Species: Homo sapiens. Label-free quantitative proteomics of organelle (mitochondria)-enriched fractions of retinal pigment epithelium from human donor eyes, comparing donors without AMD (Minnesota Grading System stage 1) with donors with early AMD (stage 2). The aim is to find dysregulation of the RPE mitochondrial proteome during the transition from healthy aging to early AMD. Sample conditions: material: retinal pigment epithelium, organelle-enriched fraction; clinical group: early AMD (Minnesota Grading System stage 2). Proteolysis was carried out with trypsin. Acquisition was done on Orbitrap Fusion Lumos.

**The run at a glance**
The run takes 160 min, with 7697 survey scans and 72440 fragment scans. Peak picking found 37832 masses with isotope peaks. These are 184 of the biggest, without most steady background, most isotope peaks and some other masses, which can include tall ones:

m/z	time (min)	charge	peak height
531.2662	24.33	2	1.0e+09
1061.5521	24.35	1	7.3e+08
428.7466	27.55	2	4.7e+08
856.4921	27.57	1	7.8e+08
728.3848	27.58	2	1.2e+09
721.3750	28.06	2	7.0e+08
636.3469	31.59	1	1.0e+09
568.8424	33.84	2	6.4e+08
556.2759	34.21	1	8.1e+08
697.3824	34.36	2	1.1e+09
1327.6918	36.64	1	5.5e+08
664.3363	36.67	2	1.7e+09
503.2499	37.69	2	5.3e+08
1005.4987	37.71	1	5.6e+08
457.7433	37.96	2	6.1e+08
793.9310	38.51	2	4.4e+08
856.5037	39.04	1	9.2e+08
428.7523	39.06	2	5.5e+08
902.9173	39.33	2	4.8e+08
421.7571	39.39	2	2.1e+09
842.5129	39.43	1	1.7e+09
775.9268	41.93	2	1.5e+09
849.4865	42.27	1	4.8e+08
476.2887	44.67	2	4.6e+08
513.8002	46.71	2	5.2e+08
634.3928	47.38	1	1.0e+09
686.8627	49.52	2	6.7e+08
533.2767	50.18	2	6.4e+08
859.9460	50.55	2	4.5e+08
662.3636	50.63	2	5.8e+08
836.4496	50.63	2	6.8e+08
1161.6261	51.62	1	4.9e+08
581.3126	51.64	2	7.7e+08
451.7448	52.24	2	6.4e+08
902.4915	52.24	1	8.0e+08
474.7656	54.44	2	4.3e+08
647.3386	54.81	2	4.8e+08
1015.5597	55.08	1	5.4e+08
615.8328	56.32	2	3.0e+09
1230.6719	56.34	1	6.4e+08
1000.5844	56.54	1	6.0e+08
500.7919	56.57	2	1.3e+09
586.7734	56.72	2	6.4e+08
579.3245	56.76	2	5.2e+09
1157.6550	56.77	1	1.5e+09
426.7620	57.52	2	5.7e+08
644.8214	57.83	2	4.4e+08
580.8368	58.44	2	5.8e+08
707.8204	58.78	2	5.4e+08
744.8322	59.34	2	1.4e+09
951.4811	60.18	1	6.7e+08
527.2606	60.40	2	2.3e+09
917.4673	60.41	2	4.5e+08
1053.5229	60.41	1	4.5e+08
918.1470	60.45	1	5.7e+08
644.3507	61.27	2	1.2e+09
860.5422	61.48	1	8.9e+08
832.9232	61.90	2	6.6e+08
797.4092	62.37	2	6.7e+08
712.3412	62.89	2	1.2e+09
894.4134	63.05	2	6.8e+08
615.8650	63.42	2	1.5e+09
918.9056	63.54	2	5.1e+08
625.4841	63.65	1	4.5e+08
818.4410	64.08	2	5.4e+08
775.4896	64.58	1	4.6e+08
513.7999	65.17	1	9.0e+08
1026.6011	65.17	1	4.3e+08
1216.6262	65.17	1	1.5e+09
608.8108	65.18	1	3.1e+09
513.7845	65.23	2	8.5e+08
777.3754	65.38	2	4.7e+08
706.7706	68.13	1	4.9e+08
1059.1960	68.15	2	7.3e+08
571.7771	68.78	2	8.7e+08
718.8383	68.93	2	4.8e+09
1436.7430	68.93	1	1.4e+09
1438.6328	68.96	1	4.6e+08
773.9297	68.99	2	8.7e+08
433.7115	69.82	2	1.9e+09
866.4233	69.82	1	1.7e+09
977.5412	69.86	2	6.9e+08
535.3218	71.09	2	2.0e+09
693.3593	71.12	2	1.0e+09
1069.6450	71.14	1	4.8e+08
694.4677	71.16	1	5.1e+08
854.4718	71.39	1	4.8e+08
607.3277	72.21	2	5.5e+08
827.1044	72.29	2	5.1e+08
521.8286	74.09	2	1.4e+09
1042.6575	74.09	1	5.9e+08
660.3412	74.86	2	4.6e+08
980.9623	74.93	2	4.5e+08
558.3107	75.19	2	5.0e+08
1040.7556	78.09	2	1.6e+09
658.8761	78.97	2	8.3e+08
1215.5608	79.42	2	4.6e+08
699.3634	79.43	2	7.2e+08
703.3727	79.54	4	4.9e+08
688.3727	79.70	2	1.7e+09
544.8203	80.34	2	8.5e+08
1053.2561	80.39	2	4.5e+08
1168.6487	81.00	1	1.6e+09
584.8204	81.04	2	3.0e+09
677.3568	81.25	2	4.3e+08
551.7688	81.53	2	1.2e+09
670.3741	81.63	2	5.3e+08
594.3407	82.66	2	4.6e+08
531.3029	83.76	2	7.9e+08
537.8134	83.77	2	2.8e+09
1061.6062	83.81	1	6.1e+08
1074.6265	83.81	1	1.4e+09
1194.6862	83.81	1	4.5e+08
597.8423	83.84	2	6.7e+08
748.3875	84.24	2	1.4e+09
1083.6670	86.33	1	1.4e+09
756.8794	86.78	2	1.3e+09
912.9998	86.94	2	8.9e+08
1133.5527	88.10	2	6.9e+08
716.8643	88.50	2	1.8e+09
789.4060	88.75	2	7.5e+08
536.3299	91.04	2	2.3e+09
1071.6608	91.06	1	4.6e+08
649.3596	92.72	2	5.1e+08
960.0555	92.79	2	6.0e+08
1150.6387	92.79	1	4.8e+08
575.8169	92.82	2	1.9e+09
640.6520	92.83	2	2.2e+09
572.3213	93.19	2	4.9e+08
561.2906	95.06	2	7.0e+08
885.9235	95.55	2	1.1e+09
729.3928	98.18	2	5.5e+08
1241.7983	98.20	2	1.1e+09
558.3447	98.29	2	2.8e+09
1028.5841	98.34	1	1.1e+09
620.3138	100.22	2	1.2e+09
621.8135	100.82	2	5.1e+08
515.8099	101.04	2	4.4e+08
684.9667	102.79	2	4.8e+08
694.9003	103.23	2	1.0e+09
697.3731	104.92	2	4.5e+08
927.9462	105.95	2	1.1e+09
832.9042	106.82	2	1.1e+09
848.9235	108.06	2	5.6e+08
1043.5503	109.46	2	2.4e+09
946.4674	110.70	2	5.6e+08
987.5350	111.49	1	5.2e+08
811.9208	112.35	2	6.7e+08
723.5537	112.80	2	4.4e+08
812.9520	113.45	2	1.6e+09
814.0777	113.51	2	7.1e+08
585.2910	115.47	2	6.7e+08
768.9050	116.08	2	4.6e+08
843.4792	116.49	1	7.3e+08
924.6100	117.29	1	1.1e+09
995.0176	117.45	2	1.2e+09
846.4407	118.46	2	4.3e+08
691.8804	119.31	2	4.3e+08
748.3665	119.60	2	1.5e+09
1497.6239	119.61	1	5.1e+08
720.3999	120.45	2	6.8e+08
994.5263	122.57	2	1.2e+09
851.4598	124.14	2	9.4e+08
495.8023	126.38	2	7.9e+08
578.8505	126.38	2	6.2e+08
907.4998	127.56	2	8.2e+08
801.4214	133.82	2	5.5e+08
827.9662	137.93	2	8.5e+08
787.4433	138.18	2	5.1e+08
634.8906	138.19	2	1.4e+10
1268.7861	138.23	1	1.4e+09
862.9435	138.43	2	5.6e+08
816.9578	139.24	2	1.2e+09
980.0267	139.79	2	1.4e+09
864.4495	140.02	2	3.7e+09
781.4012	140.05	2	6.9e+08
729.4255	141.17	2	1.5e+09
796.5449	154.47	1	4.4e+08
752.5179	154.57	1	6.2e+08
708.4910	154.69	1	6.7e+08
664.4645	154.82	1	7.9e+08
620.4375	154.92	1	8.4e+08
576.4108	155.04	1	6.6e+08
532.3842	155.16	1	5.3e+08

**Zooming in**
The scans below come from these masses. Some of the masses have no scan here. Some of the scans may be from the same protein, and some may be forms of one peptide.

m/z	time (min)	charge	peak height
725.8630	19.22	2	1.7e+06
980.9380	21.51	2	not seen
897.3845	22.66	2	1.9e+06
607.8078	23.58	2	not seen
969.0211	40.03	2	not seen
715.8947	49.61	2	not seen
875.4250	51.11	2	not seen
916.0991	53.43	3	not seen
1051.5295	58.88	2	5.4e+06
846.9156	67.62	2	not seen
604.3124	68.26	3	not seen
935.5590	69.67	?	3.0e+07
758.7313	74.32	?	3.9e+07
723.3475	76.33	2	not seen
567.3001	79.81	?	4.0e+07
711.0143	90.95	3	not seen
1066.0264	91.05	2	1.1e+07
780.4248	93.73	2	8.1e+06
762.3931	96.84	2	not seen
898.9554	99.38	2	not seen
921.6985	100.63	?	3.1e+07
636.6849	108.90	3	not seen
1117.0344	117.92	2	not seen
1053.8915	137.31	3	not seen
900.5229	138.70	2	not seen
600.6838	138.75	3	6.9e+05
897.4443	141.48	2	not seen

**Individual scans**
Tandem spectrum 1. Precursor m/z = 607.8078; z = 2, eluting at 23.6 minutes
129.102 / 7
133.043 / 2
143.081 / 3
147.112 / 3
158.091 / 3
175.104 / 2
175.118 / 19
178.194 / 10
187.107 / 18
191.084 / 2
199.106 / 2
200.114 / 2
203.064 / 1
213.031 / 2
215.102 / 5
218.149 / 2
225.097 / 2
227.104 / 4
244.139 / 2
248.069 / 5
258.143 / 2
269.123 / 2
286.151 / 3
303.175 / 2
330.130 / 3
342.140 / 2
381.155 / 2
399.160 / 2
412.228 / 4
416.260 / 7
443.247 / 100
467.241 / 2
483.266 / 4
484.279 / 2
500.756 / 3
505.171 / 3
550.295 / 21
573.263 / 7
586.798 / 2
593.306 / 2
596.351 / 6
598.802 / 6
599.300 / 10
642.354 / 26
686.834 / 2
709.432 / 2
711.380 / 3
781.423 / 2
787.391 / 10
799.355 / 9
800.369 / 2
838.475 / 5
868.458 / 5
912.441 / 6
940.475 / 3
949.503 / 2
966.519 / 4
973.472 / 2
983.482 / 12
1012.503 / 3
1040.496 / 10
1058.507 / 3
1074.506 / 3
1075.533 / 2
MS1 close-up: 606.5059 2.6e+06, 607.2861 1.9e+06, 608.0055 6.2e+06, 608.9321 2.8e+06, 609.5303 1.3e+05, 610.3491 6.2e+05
Matched peaks: y(1)-NH3 158.091; y(1) 175.118; a(2) 187.107; int(PE-CO) 199.106; int(DS) 203.064; b(2) 215.102; int(PE) 227.104; int(SR) 244.139; y(2)-NH3 286.151; y(2) 303.175; b(3) 330.130; y(3) 416.260; y(7)++ 443.247; y(8)++ 500.756; y(9)++ 550.295; b(5) 573.263; parent-H2O++ 598.802; parent-NH3++ 599.300; y(5) 642.354; y(6)-NH3 781.423; b(7) 799.355; y(7)-NH3 868.458; b(8) 912.441; y(8)-NH3 983.482; a(9) 1012.503; b(9) 1040.496
Likeliest peptide: DVDSRPEIQR
ID confidence: 99%

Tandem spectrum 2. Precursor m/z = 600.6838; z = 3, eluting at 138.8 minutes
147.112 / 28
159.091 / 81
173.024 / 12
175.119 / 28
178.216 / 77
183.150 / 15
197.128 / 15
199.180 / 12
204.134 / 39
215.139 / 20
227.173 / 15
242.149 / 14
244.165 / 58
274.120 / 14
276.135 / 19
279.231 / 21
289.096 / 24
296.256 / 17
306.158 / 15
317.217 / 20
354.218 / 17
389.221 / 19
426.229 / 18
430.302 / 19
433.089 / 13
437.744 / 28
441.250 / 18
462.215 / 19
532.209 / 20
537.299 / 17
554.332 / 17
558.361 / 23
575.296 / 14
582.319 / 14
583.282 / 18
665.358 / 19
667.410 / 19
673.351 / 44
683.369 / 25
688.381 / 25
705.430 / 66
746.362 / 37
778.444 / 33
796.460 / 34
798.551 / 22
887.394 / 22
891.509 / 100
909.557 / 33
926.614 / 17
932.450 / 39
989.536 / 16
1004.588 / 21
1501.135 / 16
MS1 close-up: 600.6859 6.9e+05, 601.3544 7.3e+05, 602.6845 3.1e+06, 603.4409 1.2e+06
Matched peaks: y(1) 147.112; Imm-W 159.091; int(LL-CO) 199.180; y(2) 204.134; a(2) 215.139; int(LL) 227.173; int(QL) 242.149; int(FQ) 276.135; y(3) 317.217; int(FQL) 389.221; y(4) 430.302; y(7)-NH3++ 437.744; int(WFQ) 462.215; b(5)-H2O 537.299; y(5) 558.361; int(LWFQ) 575.296; b(6)-H2O 665.358; b(6) 683.369; y(6) 705.430; b(7)-H2O 778.444; b(7) 796.460; y(7) 891.509; b(8) 909.557; y(8) 1004.588
Likeliest peptide: ELKPSQLLWFQLLGK
ID confidence: 99%

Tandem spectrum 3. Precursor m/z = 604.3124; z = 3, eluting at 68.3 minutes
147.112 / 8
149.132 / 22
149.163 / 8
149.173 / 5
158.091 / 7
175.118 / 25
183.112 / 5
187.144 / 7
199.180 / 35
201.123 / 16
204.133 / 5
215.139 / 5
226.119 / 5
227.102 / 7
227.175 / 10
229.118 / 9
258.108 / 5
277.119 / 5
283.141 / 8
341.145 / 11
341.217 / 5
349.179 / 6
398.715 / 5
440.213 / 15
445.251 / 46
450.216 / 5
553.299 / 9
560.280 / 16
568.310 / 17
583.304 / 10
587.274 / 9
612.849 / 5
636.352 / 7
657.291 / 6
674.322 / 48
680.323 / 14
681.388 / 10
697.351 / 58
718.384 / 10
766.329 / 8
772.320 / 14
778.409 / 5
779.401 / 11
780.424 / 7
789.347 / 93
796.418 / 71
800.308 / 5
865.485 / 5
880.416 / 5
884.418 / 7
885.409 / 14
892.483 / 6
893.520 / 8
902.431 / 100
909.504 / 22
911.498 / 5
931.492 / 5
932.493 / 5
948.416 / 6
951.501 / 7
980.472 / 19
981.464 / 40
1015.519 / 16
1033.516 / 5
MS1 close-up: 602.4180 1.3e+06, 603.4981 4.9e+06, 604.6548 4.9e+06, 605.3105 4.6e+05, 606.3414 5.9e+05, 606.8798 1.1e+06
Matched peaks: y(1)-NH3 158.091; y(1) 175.118; int(LL-CO) 199.180; a(2) 201.123; int(PE) 227.102; int(LL) 227.175; b(2) 229.118; int(PEN) 341.145; b(6)++ 349.179; b(7)++ 398.715; int(PENV) 440.213; y(4) 445.251; int(PENVL) 553.299; y(5) 560.280; b(5) 583.304; y(6)-NH3 657.291; y(6) 674.322; b(6)-NH3 680.323; b(6) 697.351; y(7)-NH3 772.320; b(7)-H2O 778.409; b(7)-NH3 779.401; y(7) 789.347; b(7) 796.418; y(8)-H2O 884.418; y(8)-NH3 885.409; b(8)-NH3 892.483; y(8) 902.431; b(8) 909.504; y(9) 1015.519
Likeliest peptide: DLKPENVLLDNDGNVR
ID confidence: 99%

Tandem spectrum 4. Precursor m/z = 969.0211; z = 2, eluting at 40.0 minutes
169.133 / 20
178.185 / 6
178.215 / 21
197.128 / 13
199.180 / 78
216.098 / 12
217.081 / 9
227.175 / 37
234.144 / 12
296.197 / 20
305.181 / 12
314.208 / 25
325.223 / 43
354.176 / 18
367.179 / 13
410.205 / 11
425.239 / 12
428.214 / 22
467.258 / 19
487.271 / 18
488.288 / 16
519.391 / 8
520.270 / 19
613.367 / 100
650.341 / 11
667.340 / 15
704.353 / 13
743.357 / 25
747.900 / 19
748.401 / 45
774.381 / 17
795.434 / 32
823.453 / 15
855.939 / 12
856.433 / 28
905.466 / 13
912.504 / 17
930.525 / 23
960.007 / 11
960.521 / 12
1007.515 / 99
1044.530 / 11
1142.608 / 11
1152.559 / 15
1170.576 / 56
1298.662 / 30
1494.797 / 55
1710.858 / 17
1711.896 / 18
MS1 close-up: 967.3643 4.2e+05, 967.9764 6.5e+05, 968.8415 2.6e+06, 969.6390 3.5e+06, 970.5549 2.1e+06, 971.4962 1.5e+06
Matched peaks: int(PV-CO) 169.133; int(PV) 197.128; a(2) 199.180; int(SQ) 216.098; int(SE) 217.081; b(2) 227.175; y(2) 234.144; b(3)-H2O 296.197; y(3) 305.181; b(3) 314.208; int(PVK) 325.223; b(4)-H2O 425.239; int(PVKY) 488.288; y(5) 520.270; y(6) 667.340; y(13)++ 747.900; y(7) 795.434; y(15)++ 855.939; b(8) 930.525; parent-H2O++ 960.007; y(9) 1007.515; b(10) 1142.608; y(10)-H2O 1152.559; y(10) 1170.576; y(11) 1298.662; y(13) 1494.797; y(15) 1710.858
Likeliest peptide: IISEPVKYPDKFSQASK
ID confidence: 99%

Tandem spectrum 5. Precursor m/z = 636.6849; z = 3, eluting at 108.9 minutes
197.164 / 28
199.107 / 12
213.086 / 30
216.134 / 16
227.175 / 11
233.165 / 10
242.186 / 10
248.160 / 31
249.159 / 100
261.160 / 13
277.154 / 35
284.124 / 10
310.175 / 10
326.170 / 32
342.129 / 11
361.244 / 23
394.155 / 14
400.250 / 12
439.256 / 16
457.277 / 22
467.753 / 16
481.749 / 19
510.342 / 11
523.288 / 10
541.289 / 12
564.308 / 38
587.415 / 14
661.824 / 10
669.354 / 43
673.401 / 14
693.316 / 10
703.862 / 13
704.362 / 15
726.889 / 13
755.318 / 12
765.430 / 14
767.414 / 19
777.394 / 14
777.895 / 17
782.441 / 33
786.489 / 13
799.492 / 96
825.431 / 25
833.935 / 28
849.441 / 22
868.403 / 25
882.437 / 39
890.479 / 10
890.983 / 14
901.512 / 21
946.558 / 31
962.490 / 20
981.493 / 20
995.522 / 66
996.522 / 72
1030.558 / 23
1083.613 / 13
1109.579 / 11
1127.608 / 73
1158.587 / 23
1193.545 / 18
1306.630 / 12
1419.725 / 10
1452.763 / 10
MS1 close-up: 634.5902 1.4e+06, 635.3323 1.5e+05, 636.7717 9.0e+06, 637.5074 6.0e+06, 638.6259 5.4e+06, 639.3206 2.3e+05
Matched peaks: b(2) 242.186; y(2) 248.160; int(PDL) 326.170; y(3) 361.244; y(7)++ 400.250; int(PDLL) 439.256; b(7)++ 481.749; y(5) 587.415; y(11)++ 703.862; y(11)++ 13C 704.362; y(12)++ 777.394; y(12)++ 13C 777.895; y(7) 799.492; b(6) 825.431; y(13)++ 833.935; y(14)++ 890.479; y(14)++ 13C 890.983; y(8) 946.558; b(7) 962.490; y(9) 1083.613
Likeliest peptide: KILFYC[Carbamidomethyl]HFPDLLLTK
ID confidence: 99%
Apparently also in the isolation window: IYLDMLNVYK, charge 2, m/z 636.34; its peaks: b(2) 277.154; y(2) 310.175; y(4) 523.288; y(6) 767.414; y(7) 882.437; y(8) 995.522; y(9) 1158.587

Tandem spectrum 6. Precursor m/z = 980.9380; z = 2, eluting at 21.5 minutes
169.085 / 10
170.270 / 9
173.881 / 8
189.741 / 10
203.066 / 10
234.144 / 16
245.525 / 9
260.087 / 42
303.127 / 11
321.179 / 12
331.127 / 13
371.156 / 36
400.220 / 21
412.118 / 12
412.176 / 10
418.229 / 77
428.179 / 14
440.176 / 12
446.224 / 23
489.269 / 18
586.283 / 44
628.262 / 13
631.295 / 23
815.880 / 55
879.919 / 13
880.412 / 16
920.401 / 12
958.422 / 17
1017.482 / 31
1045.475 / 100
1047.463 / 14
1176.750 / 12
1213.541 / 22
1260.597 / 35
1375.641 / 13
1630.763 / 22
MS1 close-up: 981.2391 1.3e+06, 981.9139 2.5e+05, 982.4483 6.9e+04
Matched peaks: b(2) 203.066; y(2) 234.144; b(3) 260.087; y(3) 321.179; b(4) 331.127; int(PASD) 371.156; y(4)-H2O 400.220; y(4) 418.229; b(5) 428.179; y(5) 489.269; int(PASDSK) 586.283; b(14)-NH3++ 628.262; y(17)++ 815.880; y(19)++ 879.919; y(11) 1045.475; y(13) 1260.597; y(14) 1375.641; y(17) 1630.763
Likeliest peptide: SDGAPASDSKPGS[Formyl]SEAAPSSK
ID confidence: 40%
Also possible: SDGAPASDSKPGSS[Formyl]EAAPSSK 40%; SDGAPASDS[Formyl]KPGSSEAAPSSK 5%
Localization is not certain.

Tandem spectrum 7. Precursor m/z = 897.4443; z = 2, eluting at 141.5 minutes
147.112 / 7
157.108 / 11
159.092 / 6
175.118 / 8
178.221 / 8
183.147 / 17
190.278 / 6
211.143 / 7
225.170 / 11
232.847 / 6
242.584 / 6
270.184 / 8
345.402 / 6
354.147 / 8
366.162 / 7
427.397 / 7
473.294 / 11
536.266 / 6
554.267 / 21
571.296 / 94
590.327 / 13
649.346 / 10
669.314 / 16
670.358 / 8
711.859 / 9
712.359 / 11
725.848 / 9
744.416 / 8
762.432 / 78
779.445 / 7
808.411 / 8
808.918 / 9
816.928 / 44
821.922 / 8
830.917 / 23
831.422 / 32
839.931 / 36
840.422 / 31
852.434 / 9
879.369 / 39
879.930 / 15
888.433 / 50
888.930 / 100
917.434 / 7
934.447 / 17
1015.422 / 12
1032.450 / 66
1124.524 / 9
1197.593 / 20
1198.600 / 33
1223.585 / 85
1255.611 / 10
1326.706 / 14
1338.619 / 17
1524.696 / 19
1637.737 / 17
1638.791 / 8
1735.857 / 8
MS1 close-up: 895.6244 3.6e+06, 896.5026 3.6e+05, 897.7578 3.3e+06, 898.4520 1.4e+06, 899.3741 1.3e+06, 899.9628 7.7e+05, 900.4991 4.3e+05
Matched peaks: -
Likeliest peptide: unidentified

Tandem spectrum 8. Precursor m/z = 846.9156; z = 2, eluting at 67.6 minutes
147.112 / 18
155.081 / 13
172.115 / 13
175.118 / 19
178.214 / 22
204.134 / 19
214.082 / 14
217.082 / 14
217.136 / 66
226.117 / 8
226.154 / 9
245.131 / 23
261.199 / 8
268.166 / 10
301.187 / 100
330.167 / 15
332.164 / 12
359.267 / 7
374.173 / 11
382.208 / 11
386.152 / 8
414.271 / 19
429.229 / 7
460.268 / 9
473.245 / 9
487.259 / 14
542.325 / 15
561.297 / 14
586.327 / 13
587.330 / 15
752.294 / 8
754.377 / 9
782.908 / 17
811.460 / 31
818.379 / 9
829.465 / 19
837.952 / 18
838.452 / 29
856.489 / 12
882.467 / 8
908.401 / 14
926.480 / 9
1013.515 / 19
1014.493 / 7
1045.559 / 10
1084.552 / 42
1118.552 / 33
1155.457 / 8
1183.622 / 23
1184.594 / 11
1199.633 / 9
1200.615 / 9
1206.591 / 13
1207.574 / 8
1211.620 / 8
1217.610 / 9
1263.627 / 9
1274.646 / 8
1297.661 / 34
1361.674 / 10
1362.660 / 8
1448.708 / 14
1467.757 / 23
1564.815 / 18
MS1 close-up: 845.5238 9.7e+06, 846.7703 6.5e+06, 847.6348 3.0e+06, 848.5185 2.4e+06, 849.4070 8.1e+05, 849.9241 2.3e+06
Matched peaks: y(1) 147.112; y(2) 204.134; a(2) 217.136; b(2) 245.131; int(LPG) 268.166; y(3) 301.187; b(3) 332.164; y(4) 414.271; y(5) 542.325; y(8)-H2O 811.460; y(8) 829.465; y(10) 1118.552; y(11) 1217.610; y(12) 1274.646; y(13) 1361.674; y(14) 1448.708
Likeliest peptide: MLSSGVC[Carbamidomethyl]T[Formyl]STVQLPGK
ID confidence: 70%
Also possible: MLSSGVC[Carbamidomethyl]TS[Formyl]TVQLPGK 15%; MLSSGVC[Carbamidomethyl]TST[Formyl]VQLPGK 5%
Localization is not certain.

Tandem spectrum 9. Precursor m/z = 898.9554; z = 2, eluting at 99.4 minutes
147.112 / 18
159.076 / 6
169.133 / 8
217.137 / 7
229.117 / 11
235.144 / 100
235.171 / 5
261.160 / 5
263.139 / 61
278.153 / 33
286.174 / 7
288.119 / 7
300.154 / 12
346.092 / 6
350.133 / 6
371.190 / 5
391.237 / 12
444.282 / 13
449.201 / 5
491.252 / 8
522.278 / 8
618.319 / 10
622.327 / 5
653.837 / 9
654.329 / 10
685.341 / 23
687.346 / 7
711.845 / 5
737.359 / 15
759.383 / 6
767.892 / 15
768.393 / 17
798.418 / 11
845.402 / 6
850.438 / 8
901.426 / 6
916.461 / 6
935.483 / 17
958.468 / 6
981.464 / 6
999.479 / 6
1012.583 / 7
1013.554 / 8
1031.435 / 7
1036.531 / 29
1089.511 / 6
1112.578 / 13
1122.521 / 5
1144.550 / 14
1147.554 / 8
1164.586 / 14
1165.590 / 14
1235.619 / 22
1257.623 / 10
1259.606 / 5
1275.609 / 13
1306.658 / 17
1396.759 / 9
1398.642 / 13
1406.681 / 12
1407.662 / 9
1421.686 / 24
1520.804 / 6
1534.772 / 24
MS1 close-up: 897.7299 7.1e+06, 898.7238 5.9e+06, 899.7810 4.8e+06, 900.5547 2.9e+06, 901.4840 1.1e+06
Matched peaks: y(1) 147.112; int(LD) 229.117; a(2) 235.144; b(2) 263.139; y(2) 278.153; int(LDA) 300.154; int(LDAA) 371.190; y(3) 391.237; b(4) 491.252; y(4) 522.278; y(10)++ 618.319; y(11)++ 653.837; y(5) 685.341; y(13)-NH3++ 759.383; y(13)++ 767.892; y(13)++ 13C 768.393; y(6) 798.418; b(8)-NH3 845.402; y(7) 935.483; b(9)-H2O 981.464; b(9) 999.479; y(8) 1036.531; b(10) 1112.578; y(9)-NH3 1147.554; y(9) 1164.586; y(9) 13C 1165.590; y(10) 1235.619; b(11)-H2O 1257.623; y(11) 1306.658; b(12) 1406.681; y(12) 1421.686; y(13) 1534.772
Likeliest peptide: YVLDAAQTHIYMLMK
ID confidence: 99%

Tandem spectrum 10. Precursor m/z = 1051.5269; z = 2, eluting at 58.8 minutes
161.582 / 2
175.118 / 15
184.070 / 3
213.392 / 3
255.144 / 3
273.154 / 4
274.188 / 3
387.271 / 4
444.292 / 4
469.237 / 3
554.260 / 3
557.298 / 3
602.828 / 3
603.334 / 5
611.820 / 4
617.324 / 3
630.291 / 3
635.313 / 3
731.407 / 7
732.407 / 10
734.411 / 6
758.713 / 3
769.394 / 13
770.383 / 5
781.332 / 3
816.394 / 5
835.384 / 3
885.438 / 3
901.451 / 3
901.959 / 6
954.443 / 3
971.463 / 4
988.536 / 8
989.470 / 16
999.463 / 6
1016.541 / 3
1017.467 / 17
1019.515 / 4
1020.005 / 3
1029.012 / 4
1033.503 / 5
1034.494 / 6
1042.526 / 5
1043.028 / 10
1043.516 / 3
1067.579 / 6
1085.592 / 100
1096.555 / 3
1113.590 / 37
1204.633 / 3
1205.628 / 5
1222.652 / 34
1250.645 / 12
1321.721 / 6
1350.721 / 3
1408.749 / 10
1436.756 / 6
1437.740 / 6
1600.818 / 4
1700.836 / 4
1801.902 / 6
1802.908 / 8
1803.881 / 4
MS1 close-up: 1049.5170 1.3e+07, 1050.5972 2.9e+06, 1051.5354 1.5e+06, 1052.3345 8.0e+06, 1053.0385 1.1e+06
Matched peaks: y(1) 175.118; b(3)-H2O 184.070; y(2) 274.188; y(3) 387.271; y(11)-H2O++ 602.828; y(5) 603.334; y(11)++ 611.820; y(6) 731.407; b(8) 781.332; y(16)++ 901.451; y(16)++ 13C 901.959; y(9) 988.536; a(10) 989.470; b(10)-H2O 999.463; b(10) 1017.467; parent-H2O++ 1042.526; parent-NH3++ 1043.028; y(10)-H2O 1067.579; y(10) 1085.592; y(11)-H2O 1204.633; y(11)-NH3 1205.628; y(11) 1222.652; y(12) 1321.721; y(13) 1408.749; y(15) 1700.836; y(16) 1801.902; y(16) 13C 1802.908
Likeliest peptide: GSGVTT[Formyl]YSVHPGTVQSELVR
ID confidence: 40%
Also possible: GSGVTTYS[Formyl]VHPGTVQSELVR 35%; GSGVT[Formyl]TYSVHPGTVQSELVR 10%
Localization is not certain.

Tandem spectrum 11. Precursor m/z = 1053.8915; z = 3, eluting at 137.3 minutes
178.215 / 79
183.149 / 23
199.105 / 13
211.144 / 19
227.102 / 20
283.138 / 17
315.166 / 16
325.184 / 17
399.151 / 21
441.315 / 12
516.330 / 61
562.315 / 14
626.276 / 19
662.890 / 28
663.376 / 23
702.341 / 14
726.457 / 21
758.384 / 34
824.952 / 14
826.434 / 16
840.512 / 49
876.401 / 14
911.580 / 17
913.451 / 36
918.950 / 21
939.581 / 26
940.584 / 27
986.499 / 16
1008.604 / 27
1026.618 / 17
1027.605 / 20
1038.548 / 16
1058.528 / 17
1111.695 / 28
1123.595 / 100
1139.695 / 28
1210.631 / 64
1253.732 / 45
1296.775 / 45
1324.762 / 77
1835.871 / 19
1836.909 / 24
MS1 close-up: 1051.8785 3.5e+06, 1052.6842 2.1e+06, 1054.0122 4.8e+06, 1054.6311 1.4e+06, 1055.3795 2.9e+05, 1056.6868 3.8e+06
Matched peaks: int(LP-CO) 183.149; int(PE-CO) 199.105; int(LP) 211.144; int(PE) 227.102; int(NAP) 283.138; int(SLN) 315.166; int(PLN) 325.184; int(PEGD) 399.151; b(4) 516.330; y(6) 562.315; int(PEGDNL) 626.276; b(12)++ 662.890; y(7) 663.376; b(6) 726.457; y(8) 826.434; b(7) 840.512; a(8) 911.580; y(9) 913.451; b(8) 939.581; b(8) 13C 940.584; b(9)-H2O 1008.604; b(9) 1026.618; y(21)-H2O++ 1058.528; a(10) 1111.695; y(11) 1123.595; b(10) 1139.695; y(12) 1210.631; b(11) 1253.732; a(12) 1296.775; b(12) 1324.762; y(18) 1835.871
Likeliest peptide: RFVLPLNVSLNAPEGDNLSPLSYTSASAVK
ID confidence: 90%

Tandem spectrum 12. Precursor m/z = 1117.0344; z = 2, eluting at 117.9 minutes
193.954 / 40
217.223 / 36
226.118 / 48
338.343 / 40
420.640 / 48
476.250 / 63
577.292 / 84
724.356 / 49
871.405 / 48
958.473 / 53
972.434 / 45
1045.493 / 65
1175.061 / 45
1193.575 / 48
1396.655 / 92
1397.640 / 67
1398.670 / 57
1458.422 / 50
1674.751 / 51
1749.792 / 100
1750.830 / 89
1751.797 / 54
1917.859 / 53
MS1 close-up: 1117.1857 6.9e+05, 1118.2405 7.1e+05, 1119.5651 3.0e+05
Matched peaks: y(4) 476.250; y(5) 577.292; y(6) 724.356; y(8) 958.473; y(9) 1045.493; y(12) 1396.655; y(15) 1749.792
Likeliest peptide: LAQGNPQQGFFSSFFTSNQK
ID confidence: 90%

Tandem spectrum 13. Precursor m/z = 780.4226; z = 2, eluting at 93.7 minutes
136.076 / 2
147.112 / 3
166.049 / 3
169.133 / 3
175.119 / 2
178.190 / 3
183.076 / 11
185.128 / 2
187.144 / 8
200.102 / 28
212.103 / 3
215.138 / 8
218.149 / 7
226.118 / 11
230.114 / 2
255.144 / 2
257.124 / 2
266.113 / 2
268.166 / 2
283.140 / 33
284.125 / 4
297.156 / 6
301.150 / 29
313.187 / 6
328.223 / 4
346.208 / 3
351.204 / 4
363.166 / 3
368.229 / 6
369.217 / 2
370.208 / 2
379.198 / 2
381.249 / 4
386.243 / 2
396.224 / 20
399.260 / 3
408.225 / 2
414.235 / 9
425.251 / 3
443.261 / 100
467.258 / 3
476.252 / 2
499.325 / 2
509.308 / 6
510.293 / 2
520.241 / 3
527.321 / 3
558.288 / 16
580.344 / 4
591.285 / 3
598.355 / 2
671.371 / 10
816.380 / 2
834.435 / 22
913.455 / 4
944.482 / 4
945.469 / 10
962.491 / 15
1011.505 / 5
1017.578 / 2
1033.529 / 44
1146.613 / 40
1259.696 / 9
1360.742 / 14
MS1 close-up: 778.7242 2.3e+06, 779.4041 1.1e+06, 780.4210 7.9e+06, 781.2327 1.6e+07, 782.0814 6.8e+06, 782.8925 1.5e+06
Matched peaks: Imm-Y 136.076; y(1) 147.112; b(2)-NH3 183.076; int(LA) 185.128; int(TI-CO) 187.144; b(2) 200.102; int(QT-H2O) 212.103; int(TI) 215.138; y(2) 218.149; int(PQ) 226.118; int(QT) 230.114; b(3)-H2O 283.140; b(3)-NH3 284.125; int(PQA) 297.156; b(3) 301.150; int(LAQ) 313.187; int(TIL) 328.223; y(3) 346.208; int(AQY) 363.166; b(4)-H2O 396.224; int(TILA) 399.260; b(4) 414.235; y(4)-H2O 425.251; y(4) 443.261; int(LAQY) 476.252; a(5) 499.325; b(5)-H2O 509.308; b(5)-NH3 510.293; int(QYLD) 520.241; b(5) 527.321; y(5) 558.288; b(6)-H2O 580.344; b(6) 598.355; y(6) 671.371; y(7) 834.435; y(8)-H2O 944.482; y(8)-NH3 945.469; y(8) 962.491; y(9) 1033.529; y(10) 1146.613; y(11) 1259.696; y(12) 1360.742
Likeliest peptide: AQTILAQYLDPQAK
ID confidence: 99%

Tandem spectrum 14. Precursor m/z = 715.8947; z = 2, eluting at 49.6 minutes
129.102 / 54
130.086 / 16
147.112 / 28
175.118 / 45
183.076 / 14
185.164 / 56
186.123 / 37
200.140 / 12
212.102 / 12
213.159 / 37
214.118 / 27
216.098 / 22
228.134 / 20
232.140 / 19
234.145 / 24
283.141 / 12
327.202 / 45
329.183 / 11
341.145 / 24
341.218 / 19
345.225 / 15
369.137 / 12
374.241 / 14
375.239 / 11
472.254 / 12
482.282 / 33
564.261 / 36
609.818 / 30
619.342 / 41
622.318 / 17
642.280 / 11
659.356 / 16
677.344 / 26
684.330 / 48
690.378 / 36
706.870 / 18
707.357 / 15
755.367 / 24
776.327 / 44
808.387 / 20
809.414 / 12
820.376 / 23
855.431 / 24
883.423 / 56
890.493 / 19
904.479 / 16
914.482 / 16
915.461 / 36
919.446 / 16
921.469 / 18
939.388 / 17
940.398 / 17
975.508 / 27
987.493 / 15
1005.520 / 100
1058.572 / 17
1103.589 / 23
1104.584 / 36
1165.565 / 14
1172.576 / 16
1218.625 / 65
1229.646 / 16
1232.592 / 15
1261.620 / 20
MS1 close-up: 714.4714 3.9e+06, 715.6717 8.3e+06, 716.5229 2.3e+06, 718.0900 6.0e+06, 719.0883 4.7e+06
Matched peaks: y(1) 175.118; a(2) 185.164; b(2) 213.159; y(2) 232.140; b(3) 327.202; y(3) 345.225; y(4) 482.282; y(11)++ 609.818; y(5) 619.342; y(12)++ 659.356; y(6) 690.378; y(8) 890.493; y(9) 1005.520; y(10) 1104.584; y(11) 1218.625
Likeliest peptide: IVNVS[Formyl]SLAHHLGR
ID confidence: 85%

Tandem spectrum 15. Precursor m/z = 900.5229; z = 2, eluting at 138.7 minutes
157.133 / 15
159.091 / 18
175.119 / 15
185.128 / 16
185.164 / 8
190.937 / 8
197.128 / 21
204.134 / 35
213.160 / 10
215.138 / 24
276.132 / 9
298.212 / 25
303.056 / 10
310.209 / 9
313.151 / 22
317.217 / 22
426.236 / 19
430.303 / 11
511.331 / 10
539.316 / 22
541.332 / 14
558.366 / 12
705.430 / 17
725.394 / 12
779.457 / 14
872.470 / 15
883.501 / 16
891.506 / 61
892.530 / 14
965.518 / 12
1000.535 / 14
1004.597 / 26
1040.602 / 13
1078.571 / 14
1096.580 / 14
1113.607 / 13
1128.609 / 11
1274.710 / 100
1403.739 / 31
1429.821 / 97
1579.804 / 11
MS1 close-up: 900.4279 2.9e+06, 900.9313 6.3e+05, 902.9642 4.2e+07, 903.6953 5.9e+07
The same neutral mass as scan 2, in a different charge state and at about the same time. Shared peaks include that scan's y(2), y(3), y(4), y(5), y(6), y(7) and y(8).
Matched peaks: Imm-W 159.091; y(2) 204.134; a(2) 215.138; int(FQ) 276.132; int(PSQ) 313.151; y(3) 317.217; int(PSQL) 426.236; y(4) 430.303; b(9)-H2O++ 539.316; y(5)-NH3 541.332; y(5) 558.366; y(6) 705.430; int(PSQLLW) 725.394; y(13)++ 779.457; y(7) 891.506; b(8)-NH3 892.530; y(8) 1004.597; y(12) 1429.821
Likeliest peptide: ELKPSQLLWFQLLGK
ID confidence: 99%

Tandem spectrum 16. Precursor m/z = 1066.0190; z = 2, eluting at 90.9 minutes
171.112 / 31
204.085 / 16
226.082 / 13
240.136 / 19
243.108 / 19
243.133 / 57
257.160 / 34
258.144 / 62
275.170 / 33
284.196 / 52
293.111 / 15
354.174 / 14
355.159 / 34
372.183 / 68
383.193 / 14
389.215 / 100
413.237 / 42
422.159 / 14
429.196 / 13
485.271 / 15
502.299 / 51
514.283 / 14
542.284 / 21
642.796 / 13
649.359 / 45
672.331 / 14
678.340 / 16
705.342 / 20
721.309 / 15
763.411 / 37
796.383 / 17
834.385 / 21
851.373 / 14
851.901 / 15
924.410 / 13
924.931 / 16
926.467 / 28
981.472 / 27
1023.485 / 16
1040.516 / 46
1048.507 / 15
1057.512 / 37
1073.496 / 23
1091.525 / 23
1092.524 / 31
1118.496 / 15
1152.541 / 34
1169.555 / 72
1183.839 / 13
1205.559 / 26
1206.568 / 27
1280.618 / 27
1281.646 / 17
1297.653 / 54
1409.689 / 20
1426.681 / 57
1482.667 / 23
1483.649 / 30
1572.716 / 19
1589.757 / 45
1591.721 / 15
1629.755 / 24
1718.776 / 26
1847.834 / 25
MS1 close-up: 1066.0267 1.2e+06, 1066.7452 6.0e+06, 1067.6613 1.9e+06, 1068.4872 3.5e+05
Matched peaks: b(2) 171.112; int(NQ) 243.108; int(LE) 243.133; y(2)-H2O 257.160; y(2)-NH3 258.144; y(2) 275.170; b(3) 284.196; int(EY) 293.111; y(3)-NH3 372.183; y(3) 389.215; b(4) 413.237; y(4)-NH3 485.271; y(4) 502.299; a(5) 514.283; b(5) 542.284; y(5) 649.359; b(6) 705.342; y(6) 763.411; b(7) 834.385; y(14)++ 924.410; y(7) 926.467; y(8)-NH3 1023.485; y(8) 1040.516; parent-NH3++ 1057.512; b(9)-H2O 1073.496; b(9) 1091.525; b(9) 13C 1092.524; y(9)-NH3 1152.541; y(9) 1169.555; b(10) 1205.559; b(10) 13C 1206.568; y(10)-NH3 1280.618; y(10) 1297.653; y(11)-NH3 1409.689; y(11) 1426.681; b(12) 1482.667; y(12)-NH3 1572.716; y(12) 1589.757; b(13) 1629.755; y(13) 1718.776; y(14) 1847.834
Likeliest peptide: GILEEYEKENYNFLNQK
ID confidence: 99%

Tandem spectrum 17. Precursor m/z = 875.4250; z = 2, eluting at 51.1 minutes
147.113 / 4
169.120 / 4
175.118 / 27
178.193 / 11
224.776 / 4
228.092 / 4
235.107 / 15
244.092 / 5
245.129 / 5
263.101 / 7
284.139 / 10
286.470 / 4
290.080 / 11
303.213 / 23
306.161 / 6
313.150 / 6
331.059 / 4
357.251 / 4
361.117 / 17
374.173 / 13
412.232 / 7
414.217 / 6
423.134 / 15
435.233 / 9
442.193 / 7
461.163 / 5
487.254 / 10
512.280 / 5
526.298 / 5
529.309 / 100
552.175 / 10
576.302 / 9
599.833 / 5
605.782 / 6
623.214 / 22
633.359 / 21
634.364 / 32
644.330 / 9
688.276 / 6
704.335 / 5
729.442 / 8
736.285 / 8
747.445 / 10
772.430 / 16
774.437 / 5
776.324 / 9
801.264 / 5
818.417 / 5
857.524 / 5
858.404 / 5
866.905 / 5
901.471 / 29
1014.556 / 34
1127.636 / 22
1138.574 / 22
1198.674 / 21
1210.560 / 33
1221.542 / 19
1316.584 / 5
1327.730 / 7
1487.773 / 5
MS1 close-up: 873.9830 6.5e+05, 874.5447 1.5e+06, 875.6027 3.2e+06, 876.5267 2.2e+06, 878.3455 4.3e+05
Matched peaks: y(1) 175.118; a(2) 235.107; b(2) 263.101; int(C[Carbamidomethyl]E) 290.080; y(2) 303.213; int(C[Carbamidomethyl]EA) 361.117; b(3) 423.134; y(4)-NH3 512.280; y(4) 529.309; b(4) 552.175; y(10)++ 599.833; b(5) 623.214; y(5) 644.330; b(6) 736.285; y(6) 772.430; parent-NH3++ 866.905; y(7) 901.471; y(8) 1014.556; y(9) 1127.636; y(10) 1198.674; b(10) 1221.542; y(11) 1327.730; y(12) 1487.773
Likeliest peptide: DFC[Carbamidomethyl]EALLEKDPEKR
ID confidence: 99%

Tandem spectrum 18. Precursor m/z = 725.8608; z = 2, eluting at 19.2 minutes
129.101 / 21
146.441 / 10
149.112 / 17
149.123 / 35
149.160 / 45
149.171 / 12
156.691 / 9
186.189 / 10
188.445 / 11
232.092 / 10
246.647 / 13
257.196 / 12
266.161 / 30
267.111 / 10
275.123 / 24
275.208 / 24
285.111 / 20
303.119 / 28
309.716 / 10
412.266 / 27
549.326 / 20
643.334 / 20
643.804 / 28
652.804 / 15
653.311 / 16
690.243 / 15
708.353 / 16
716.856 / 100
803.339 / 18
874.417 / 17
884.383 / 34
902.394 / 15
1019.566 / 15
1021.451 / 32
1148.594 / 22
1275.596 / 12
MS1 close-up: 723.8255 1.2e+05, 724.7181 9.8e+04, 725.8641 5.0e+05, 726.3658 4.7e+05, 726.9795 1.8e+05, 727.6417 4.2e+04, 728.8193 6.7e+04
Matched peaks: y(1)-H2O 129.101; y(2)-H2O 257.196; int(HK) 266.161; a(2) 275.123; y(2) 275.208; b(2)-H2O 285.111; b(2) 303.119; y(3) 412.266; y(4) 549.326; y(10)++ 643.334; b(10)-H2O++ 643.804; b(10)++ 652.804; b(10)++ 13C 653.311; b(5) 690.243; parent-H2O++ 716.856; b(6) 803.339; b(7)-H2O 884.383; b(7) 902.394; y(8) 1019.566; b(8)-H2O 1021.451; y(9) 1148.594
Likeliest peptide: [Formyl]-HHEEEIVHHKK
ID confidence: 90%

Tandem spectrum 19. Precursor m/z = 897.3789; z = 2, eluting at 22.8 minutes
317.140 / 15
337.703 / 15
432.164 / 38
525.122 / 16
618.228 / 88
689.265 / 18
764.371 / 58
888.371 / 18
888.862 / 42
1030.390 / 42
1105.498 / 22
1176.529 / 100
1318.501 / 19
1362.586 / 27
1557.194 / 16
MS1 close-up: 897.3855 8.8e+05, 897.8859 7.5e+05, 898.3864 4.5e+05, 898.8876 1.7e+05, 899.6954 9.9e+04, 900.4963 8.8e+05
Matched peaks: b(2) 317.140; b(3) 432.164; b(5) 618.228; b(6) 689.265; y(6) 764.371; parent-H2O++ 888.371; parent-NH3++ 888.862; b(9) 1030.390; y(9) 1105.498; y(10) 1176.529; b(11) 1318.501; y(12) 1362.586
Likeliest peptide: RC[Carbamidomethyl]DADAPEDQC[Carbamidomethyl]TVTR
ID confidence: 90%

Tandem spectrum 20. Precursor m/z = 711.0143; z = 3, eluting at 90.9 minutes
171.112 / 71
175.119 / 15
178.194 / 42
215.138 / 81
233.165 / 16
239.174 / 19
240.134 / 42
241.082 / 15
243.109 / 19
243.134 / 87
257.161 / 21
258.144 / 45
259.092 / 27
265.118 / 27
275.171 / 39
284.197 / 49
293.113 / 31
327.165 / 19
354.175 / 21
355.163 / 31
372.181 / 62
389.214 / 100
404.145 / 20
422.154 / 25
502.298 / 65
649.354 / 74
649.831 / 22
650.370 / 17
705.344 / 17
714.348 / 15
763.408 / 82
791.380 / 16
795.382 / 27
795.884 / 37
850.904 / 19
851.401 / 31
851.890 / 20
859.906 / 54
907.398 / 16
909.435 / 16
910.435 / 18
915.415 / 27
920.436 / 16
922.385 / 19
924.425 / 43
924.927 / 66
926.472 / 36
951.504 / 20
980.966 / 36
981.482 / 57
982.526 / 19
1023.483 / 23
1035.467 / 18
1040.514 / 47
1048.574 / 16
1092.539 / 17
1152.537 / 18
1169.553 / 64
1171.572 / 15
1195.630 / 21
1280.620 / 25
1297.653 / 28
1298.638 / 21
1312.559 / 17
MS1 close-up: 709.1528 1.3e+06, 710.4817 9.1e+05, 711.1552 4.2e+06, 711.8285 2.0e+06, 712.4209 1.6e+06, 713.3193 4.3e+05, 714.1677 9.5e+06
The same neutral mass as scan 16, in a different charge state and at about the same time. The peaks in common include scan 16's y(3), y(4), y(6), y(7), y(8), y(9), y(10) and y(14)++.
Matched peaks: b(2) 171.112; int(LE-CO) 215.138; int(EE-H2O) 241.082; int(NQ) 243.109; int(LE) 243.134; y(2)-H2O 257.161; y(2)-NH3 258.144; int(EE) 259.092; int(EY-CO) 265.118; y(2) 275.171; b(3) 284.197; int(EY) 293.113; y(3) 389.214; int(EEY-H2O) 404.145; int(EEY) 422.154; y(4) 502.298; b(6) 705.344; y(6) 763.408; y(12)++ 795.382; y(12)++ 13C 795.884; y(13)-H2O++ 850.904; y(13)-H2O++ 13C 851.401; y(13)++ 859.906; y(14)-H2O++ 915.415; y(14)++ 924.425; y(14)++ 13C 924.927; y(7) 926.472; y(15)++ 980.966; y(8)-NH3 1023.483; y(8) 1040.514; y(9)-NH3 1152.537; y(9) 1169.553; y(10)-NH3 1280.620; y(10) 1297.653
Likeliest peptide: GILEEYEKENYNFLNQK
ID confidence: 99%

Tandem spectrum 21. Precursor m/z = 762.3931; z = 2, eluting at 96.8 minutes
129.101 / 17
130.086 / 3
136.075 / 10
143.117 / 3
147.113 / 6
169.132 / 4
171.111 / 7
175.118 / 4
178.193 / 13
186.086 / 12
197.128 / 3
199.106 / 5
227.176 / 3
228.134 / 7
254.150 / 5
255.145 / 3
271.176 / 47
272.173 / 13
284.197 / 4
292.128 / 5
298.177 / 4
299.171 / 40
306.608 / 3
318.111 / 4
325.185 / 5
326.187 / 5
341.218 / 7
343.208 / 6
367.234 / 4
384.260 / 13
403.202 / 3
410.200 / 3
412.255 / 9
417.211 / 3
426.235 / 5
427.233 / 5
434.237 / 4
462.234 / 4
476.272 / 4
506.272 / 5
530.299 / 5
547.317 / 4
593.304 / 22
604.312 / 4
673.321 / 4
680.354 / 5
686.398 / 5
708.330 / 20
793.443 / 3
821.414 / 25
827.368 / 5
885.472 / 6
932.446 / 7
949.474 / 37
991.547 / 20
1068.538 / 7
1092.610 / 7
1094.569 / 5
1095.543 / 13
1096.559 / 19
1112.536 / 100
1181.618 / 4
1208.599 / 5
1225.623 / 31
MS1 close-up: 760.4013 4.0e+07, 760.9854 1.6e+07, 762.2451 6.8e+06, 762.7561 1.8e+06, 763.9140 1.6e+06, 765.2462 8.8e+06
Matched peaks: Imm-Y 136.075; int(GL-CO) 143.117; int(GL) 171.111; y(1) 175.118; b(3) 186.086; int(LI) 227.176; int(GGL) 228.134; y(2)-NH3 255.145; a(4) 271.176; y(2) 272.173; int(GLI) 284.197; int(YQ) 292.128; b(4) 299.171; int(GGLI) 341.218; y(3) 343.208; a(5) 384.260; b(5) 412.255; y(4) 506.272; y(5) 593.304; y(10)-H2O++ 604.312; y(6) 708.330; y(7) 821.414; y(8)-NH3 932.446; y(8) 949.474; y(9) 1112.536; y(10)-NH3 1208.599; y(10) 1225.623
Likeliest peptide: AGGLIYQLDSYAPR
ID confidence: 99%
Apparently also in the isolation window: LKPSNAQSQNILPTIGFSIEK, charge 3, m/z 762.42; its peaks: y(1) 147.113; y(4) 476.272; y(7) 793.443; y(9) 991.547; b(10) 1068.538

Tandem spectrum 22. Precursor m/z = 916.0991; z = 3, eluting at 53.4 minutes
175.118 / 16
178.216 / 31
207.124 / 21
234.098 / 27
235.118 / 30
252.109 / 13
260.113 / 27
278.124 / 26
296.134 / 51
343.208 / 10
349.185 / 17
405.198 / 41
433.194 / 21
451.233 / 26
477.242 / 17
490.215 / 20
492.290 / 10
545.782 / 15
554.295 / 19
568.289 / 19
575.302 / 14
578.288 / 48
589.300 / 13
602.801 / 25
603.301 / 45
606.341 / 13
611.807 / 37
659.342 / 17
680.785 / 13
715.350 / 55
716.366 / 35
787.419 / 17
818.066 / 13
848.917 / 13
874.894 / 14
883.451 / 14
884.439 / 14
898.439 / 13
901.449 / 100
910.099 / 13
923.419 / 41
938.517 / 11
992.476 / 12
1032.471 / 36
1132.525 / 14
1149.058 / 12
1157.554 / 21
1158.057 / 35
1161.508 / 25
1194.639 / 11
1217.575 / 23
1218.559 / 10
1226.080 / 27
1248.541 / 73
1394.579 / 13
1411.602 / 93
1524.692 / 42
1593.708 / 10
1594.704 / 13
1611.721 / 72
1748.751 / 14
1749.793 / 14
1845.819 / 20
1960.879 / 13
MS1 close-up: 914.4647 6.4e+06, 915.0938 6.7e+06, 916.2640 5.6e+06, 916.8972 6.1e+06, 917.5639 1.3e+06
Matched peaks: y(1) 175.118; int(PH-CO) 207.124; int(PH) 235.118; b(3)-H2O 278.124; b(3) 296.134; y(3) 349.185; a(4) 405.198; b(4) 433.194; b(9)++ 451.233; y(4) 477.242; b(5) 490.215; b(11)++ 568.289; a(6) 575.302; y(5) 578.288; b(12)-H2O++ 602.801; b(6) 603.301; b(12)++ 611.807; b(13)-H2O++ 659.342; y(6) 715.350; b(8) 787.419; b(16)-H2O++ 848.917; y(14)++ 874.894; b(9)-H2O 883.451; b(9)-NH3 884.439; parent-H2O+++ 910.099; y(15)++ 923.419; y(8) 1032.471; y(20)++ 1157.554; y(20)++ 13C 1158.057; y(9) 1161.508; y(21)-NH3++ 1217.575; y(21)++ 1226.080; y(10) 1248.541; y(11)-NH3 1394.579; y(11) 1411.602; y(12) 1524.692; y(13)-H2O 1593.708; y(13)-NH3 1594.704; y(13) 1611.721; y(15) 1845.819
Likeliest peptide: GTHHGLLANPHSIYSEMWHTQSSR
ID confidence: 99%

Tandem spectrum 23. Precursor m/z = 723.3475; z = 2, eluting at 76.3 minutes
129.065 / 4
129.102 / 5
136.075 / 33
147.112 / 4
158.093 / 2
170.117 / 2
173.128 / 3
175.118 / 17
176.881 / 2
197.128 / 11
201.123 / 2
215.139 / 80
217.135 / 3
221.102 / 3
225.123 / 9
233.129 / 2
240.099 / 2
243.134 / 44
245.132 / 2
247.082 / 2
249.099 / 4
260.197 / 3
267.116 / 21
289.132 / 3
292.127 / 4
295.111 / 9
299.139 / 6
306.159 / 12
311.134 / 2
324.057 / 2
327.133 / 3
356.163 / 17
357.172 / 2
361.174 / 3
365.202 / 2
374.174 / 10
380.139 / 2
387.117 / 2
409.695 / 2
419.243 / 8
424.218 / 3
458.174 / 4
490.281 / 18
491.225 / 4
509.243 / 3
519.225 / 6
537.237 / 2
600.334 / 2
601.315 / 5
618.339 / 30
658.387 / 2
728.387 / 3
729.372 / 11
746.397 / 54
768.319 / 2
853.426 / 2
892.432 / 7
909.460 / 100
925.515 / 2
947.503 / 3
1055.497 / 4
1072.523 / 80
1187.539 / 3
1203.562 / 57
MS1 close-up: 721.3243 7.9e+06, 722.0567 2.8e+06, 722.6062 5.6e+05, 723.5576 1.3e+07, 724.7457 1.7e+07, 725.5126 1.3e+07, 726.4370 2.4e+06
Matched peaks: Imm-Y 136.075; y(1)-NH3 158.093; y(1) 175.118; a(2) 215.139; int(IM-CO) 217.135; b(2)-H2O 225.123; b(2) 243.134; int(IM) 245.132; int(MY-CO) 267.116; y(2)-NH3 289.132; int(YQ) 292.127; int(MY) 295.111; int(YY-CO) 299.139; y(2) 306.159; int(YY) 327.133; b(3)-H2O 356.163; b(3) 374.174; y(3) 419.243; int(MYY) 458.174; y(4) 490.281; int(YQQA) 491.225; a(4) 509.243; b(4)-H2O 519.225; b(4) 537.237; y(5)-NH3 601.315; y(5) 618.339; y(6)-NH3 729.372; y(6) 746.397; y(7)-NH3 892.432; y(7) 909.460; y(8)-NH3 1055.497; y(8) 1072.523; y(9) 1203.562
Likeliest peptide: EIMYYQQALMR
ID confidence: 99%

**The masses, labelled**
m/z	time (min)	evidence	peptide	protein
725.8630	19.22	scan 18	[Formyl]-HHEEEIVHHKK	ATP5IF1
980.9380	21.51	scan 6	SDGAPASDSKPGS[Formyl]SEAAPSSK (site uncertain)	BASP1
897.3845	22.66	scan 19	RC[Carbamidomethyl]DADAPEDQC[Carbamidomethyl]TVTR	LMBRD1
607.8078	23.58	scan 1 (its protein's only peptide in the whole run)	DVDSRPEIQR	CMTM4 (rests on one peptide)
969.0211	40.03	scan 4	IISEPVKYPDKFSQASK	GRK1
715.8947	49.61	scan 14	IVNVS[Formyl]SLAHHLGR	RDH11
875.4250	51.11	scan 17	DFC[Carbamidomethyl]EALLEKDPEKR	GRK1
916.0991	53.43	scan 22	GTHHGLLANPHSIYSEMWHTQSSR	ABCB7
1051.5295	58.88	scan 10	GSGVTT[Formyl]YSVHPGTVQSELVR (site uncertain)	RDH11
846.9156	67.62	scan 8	MLSSGVC[Carbamidomethyl]T[Formyl]STVQLPGK (site uncertain)	RDH11
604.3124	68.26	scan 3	DLKPENVLLDNDGNVR	GRK1
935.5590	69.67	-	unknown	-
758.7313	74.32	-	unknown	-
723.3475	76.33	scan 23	EIMYYQQALMR	RGS9
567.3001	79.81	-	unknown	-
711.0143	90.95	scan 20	GILEEYEKENYNFLNQK	RGS9
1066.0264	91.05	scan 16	GILEEYEKENYNFLNQK	RGS9
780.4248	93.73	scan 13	AQTILAQYLDPQAK	GRK1
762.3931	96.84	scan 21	AGGLIYQLDSYAPR	TRAPPC4
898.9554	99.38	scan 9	YVLDAAQTHIYMLMK	RGS9
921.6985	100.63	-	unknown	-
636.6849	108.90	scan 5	KILFYC[Carbamidomethyl]HFPDLLLTK	ALG2
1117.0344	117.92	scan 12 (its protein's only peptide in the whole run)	LAQGNPQQGFFSSFFTSNQK	ATP23 (rests on one peptide)
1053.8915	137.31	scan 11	RFVLPLNVSLNAPEGDNLSPLSYTSASAVK	BCO2
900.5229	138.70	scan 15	ELKPSQLLWFQLLGK	C3orf33
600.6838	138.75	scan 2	ELKPSQLLWFQLLGK	C3orf33
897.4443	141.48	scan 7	unknown	-

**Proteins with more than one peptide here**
- Scans 3, 4, 13 and 17: 4 peptides of Rhodopsin kinase GRK1 (GRK1, Q15835). These scans cover residues 107-120, 317-332 and 408-438 of its 563 residues.
- Scans 8, 10 and 14: 3 peptides of Retinol dehydrogenase 11 (RDH11, Q8TC12). These scans cover residues 27-42, 172-184 and 222-241 of its 318 residues.
- Scans 9, 16, 20 and 23: 3 peptides of Regulator of G-protein signaling 9 (RGS9, O75916). These scans cover residues 134-150, 228-238 and 386-400 of its 674 residues.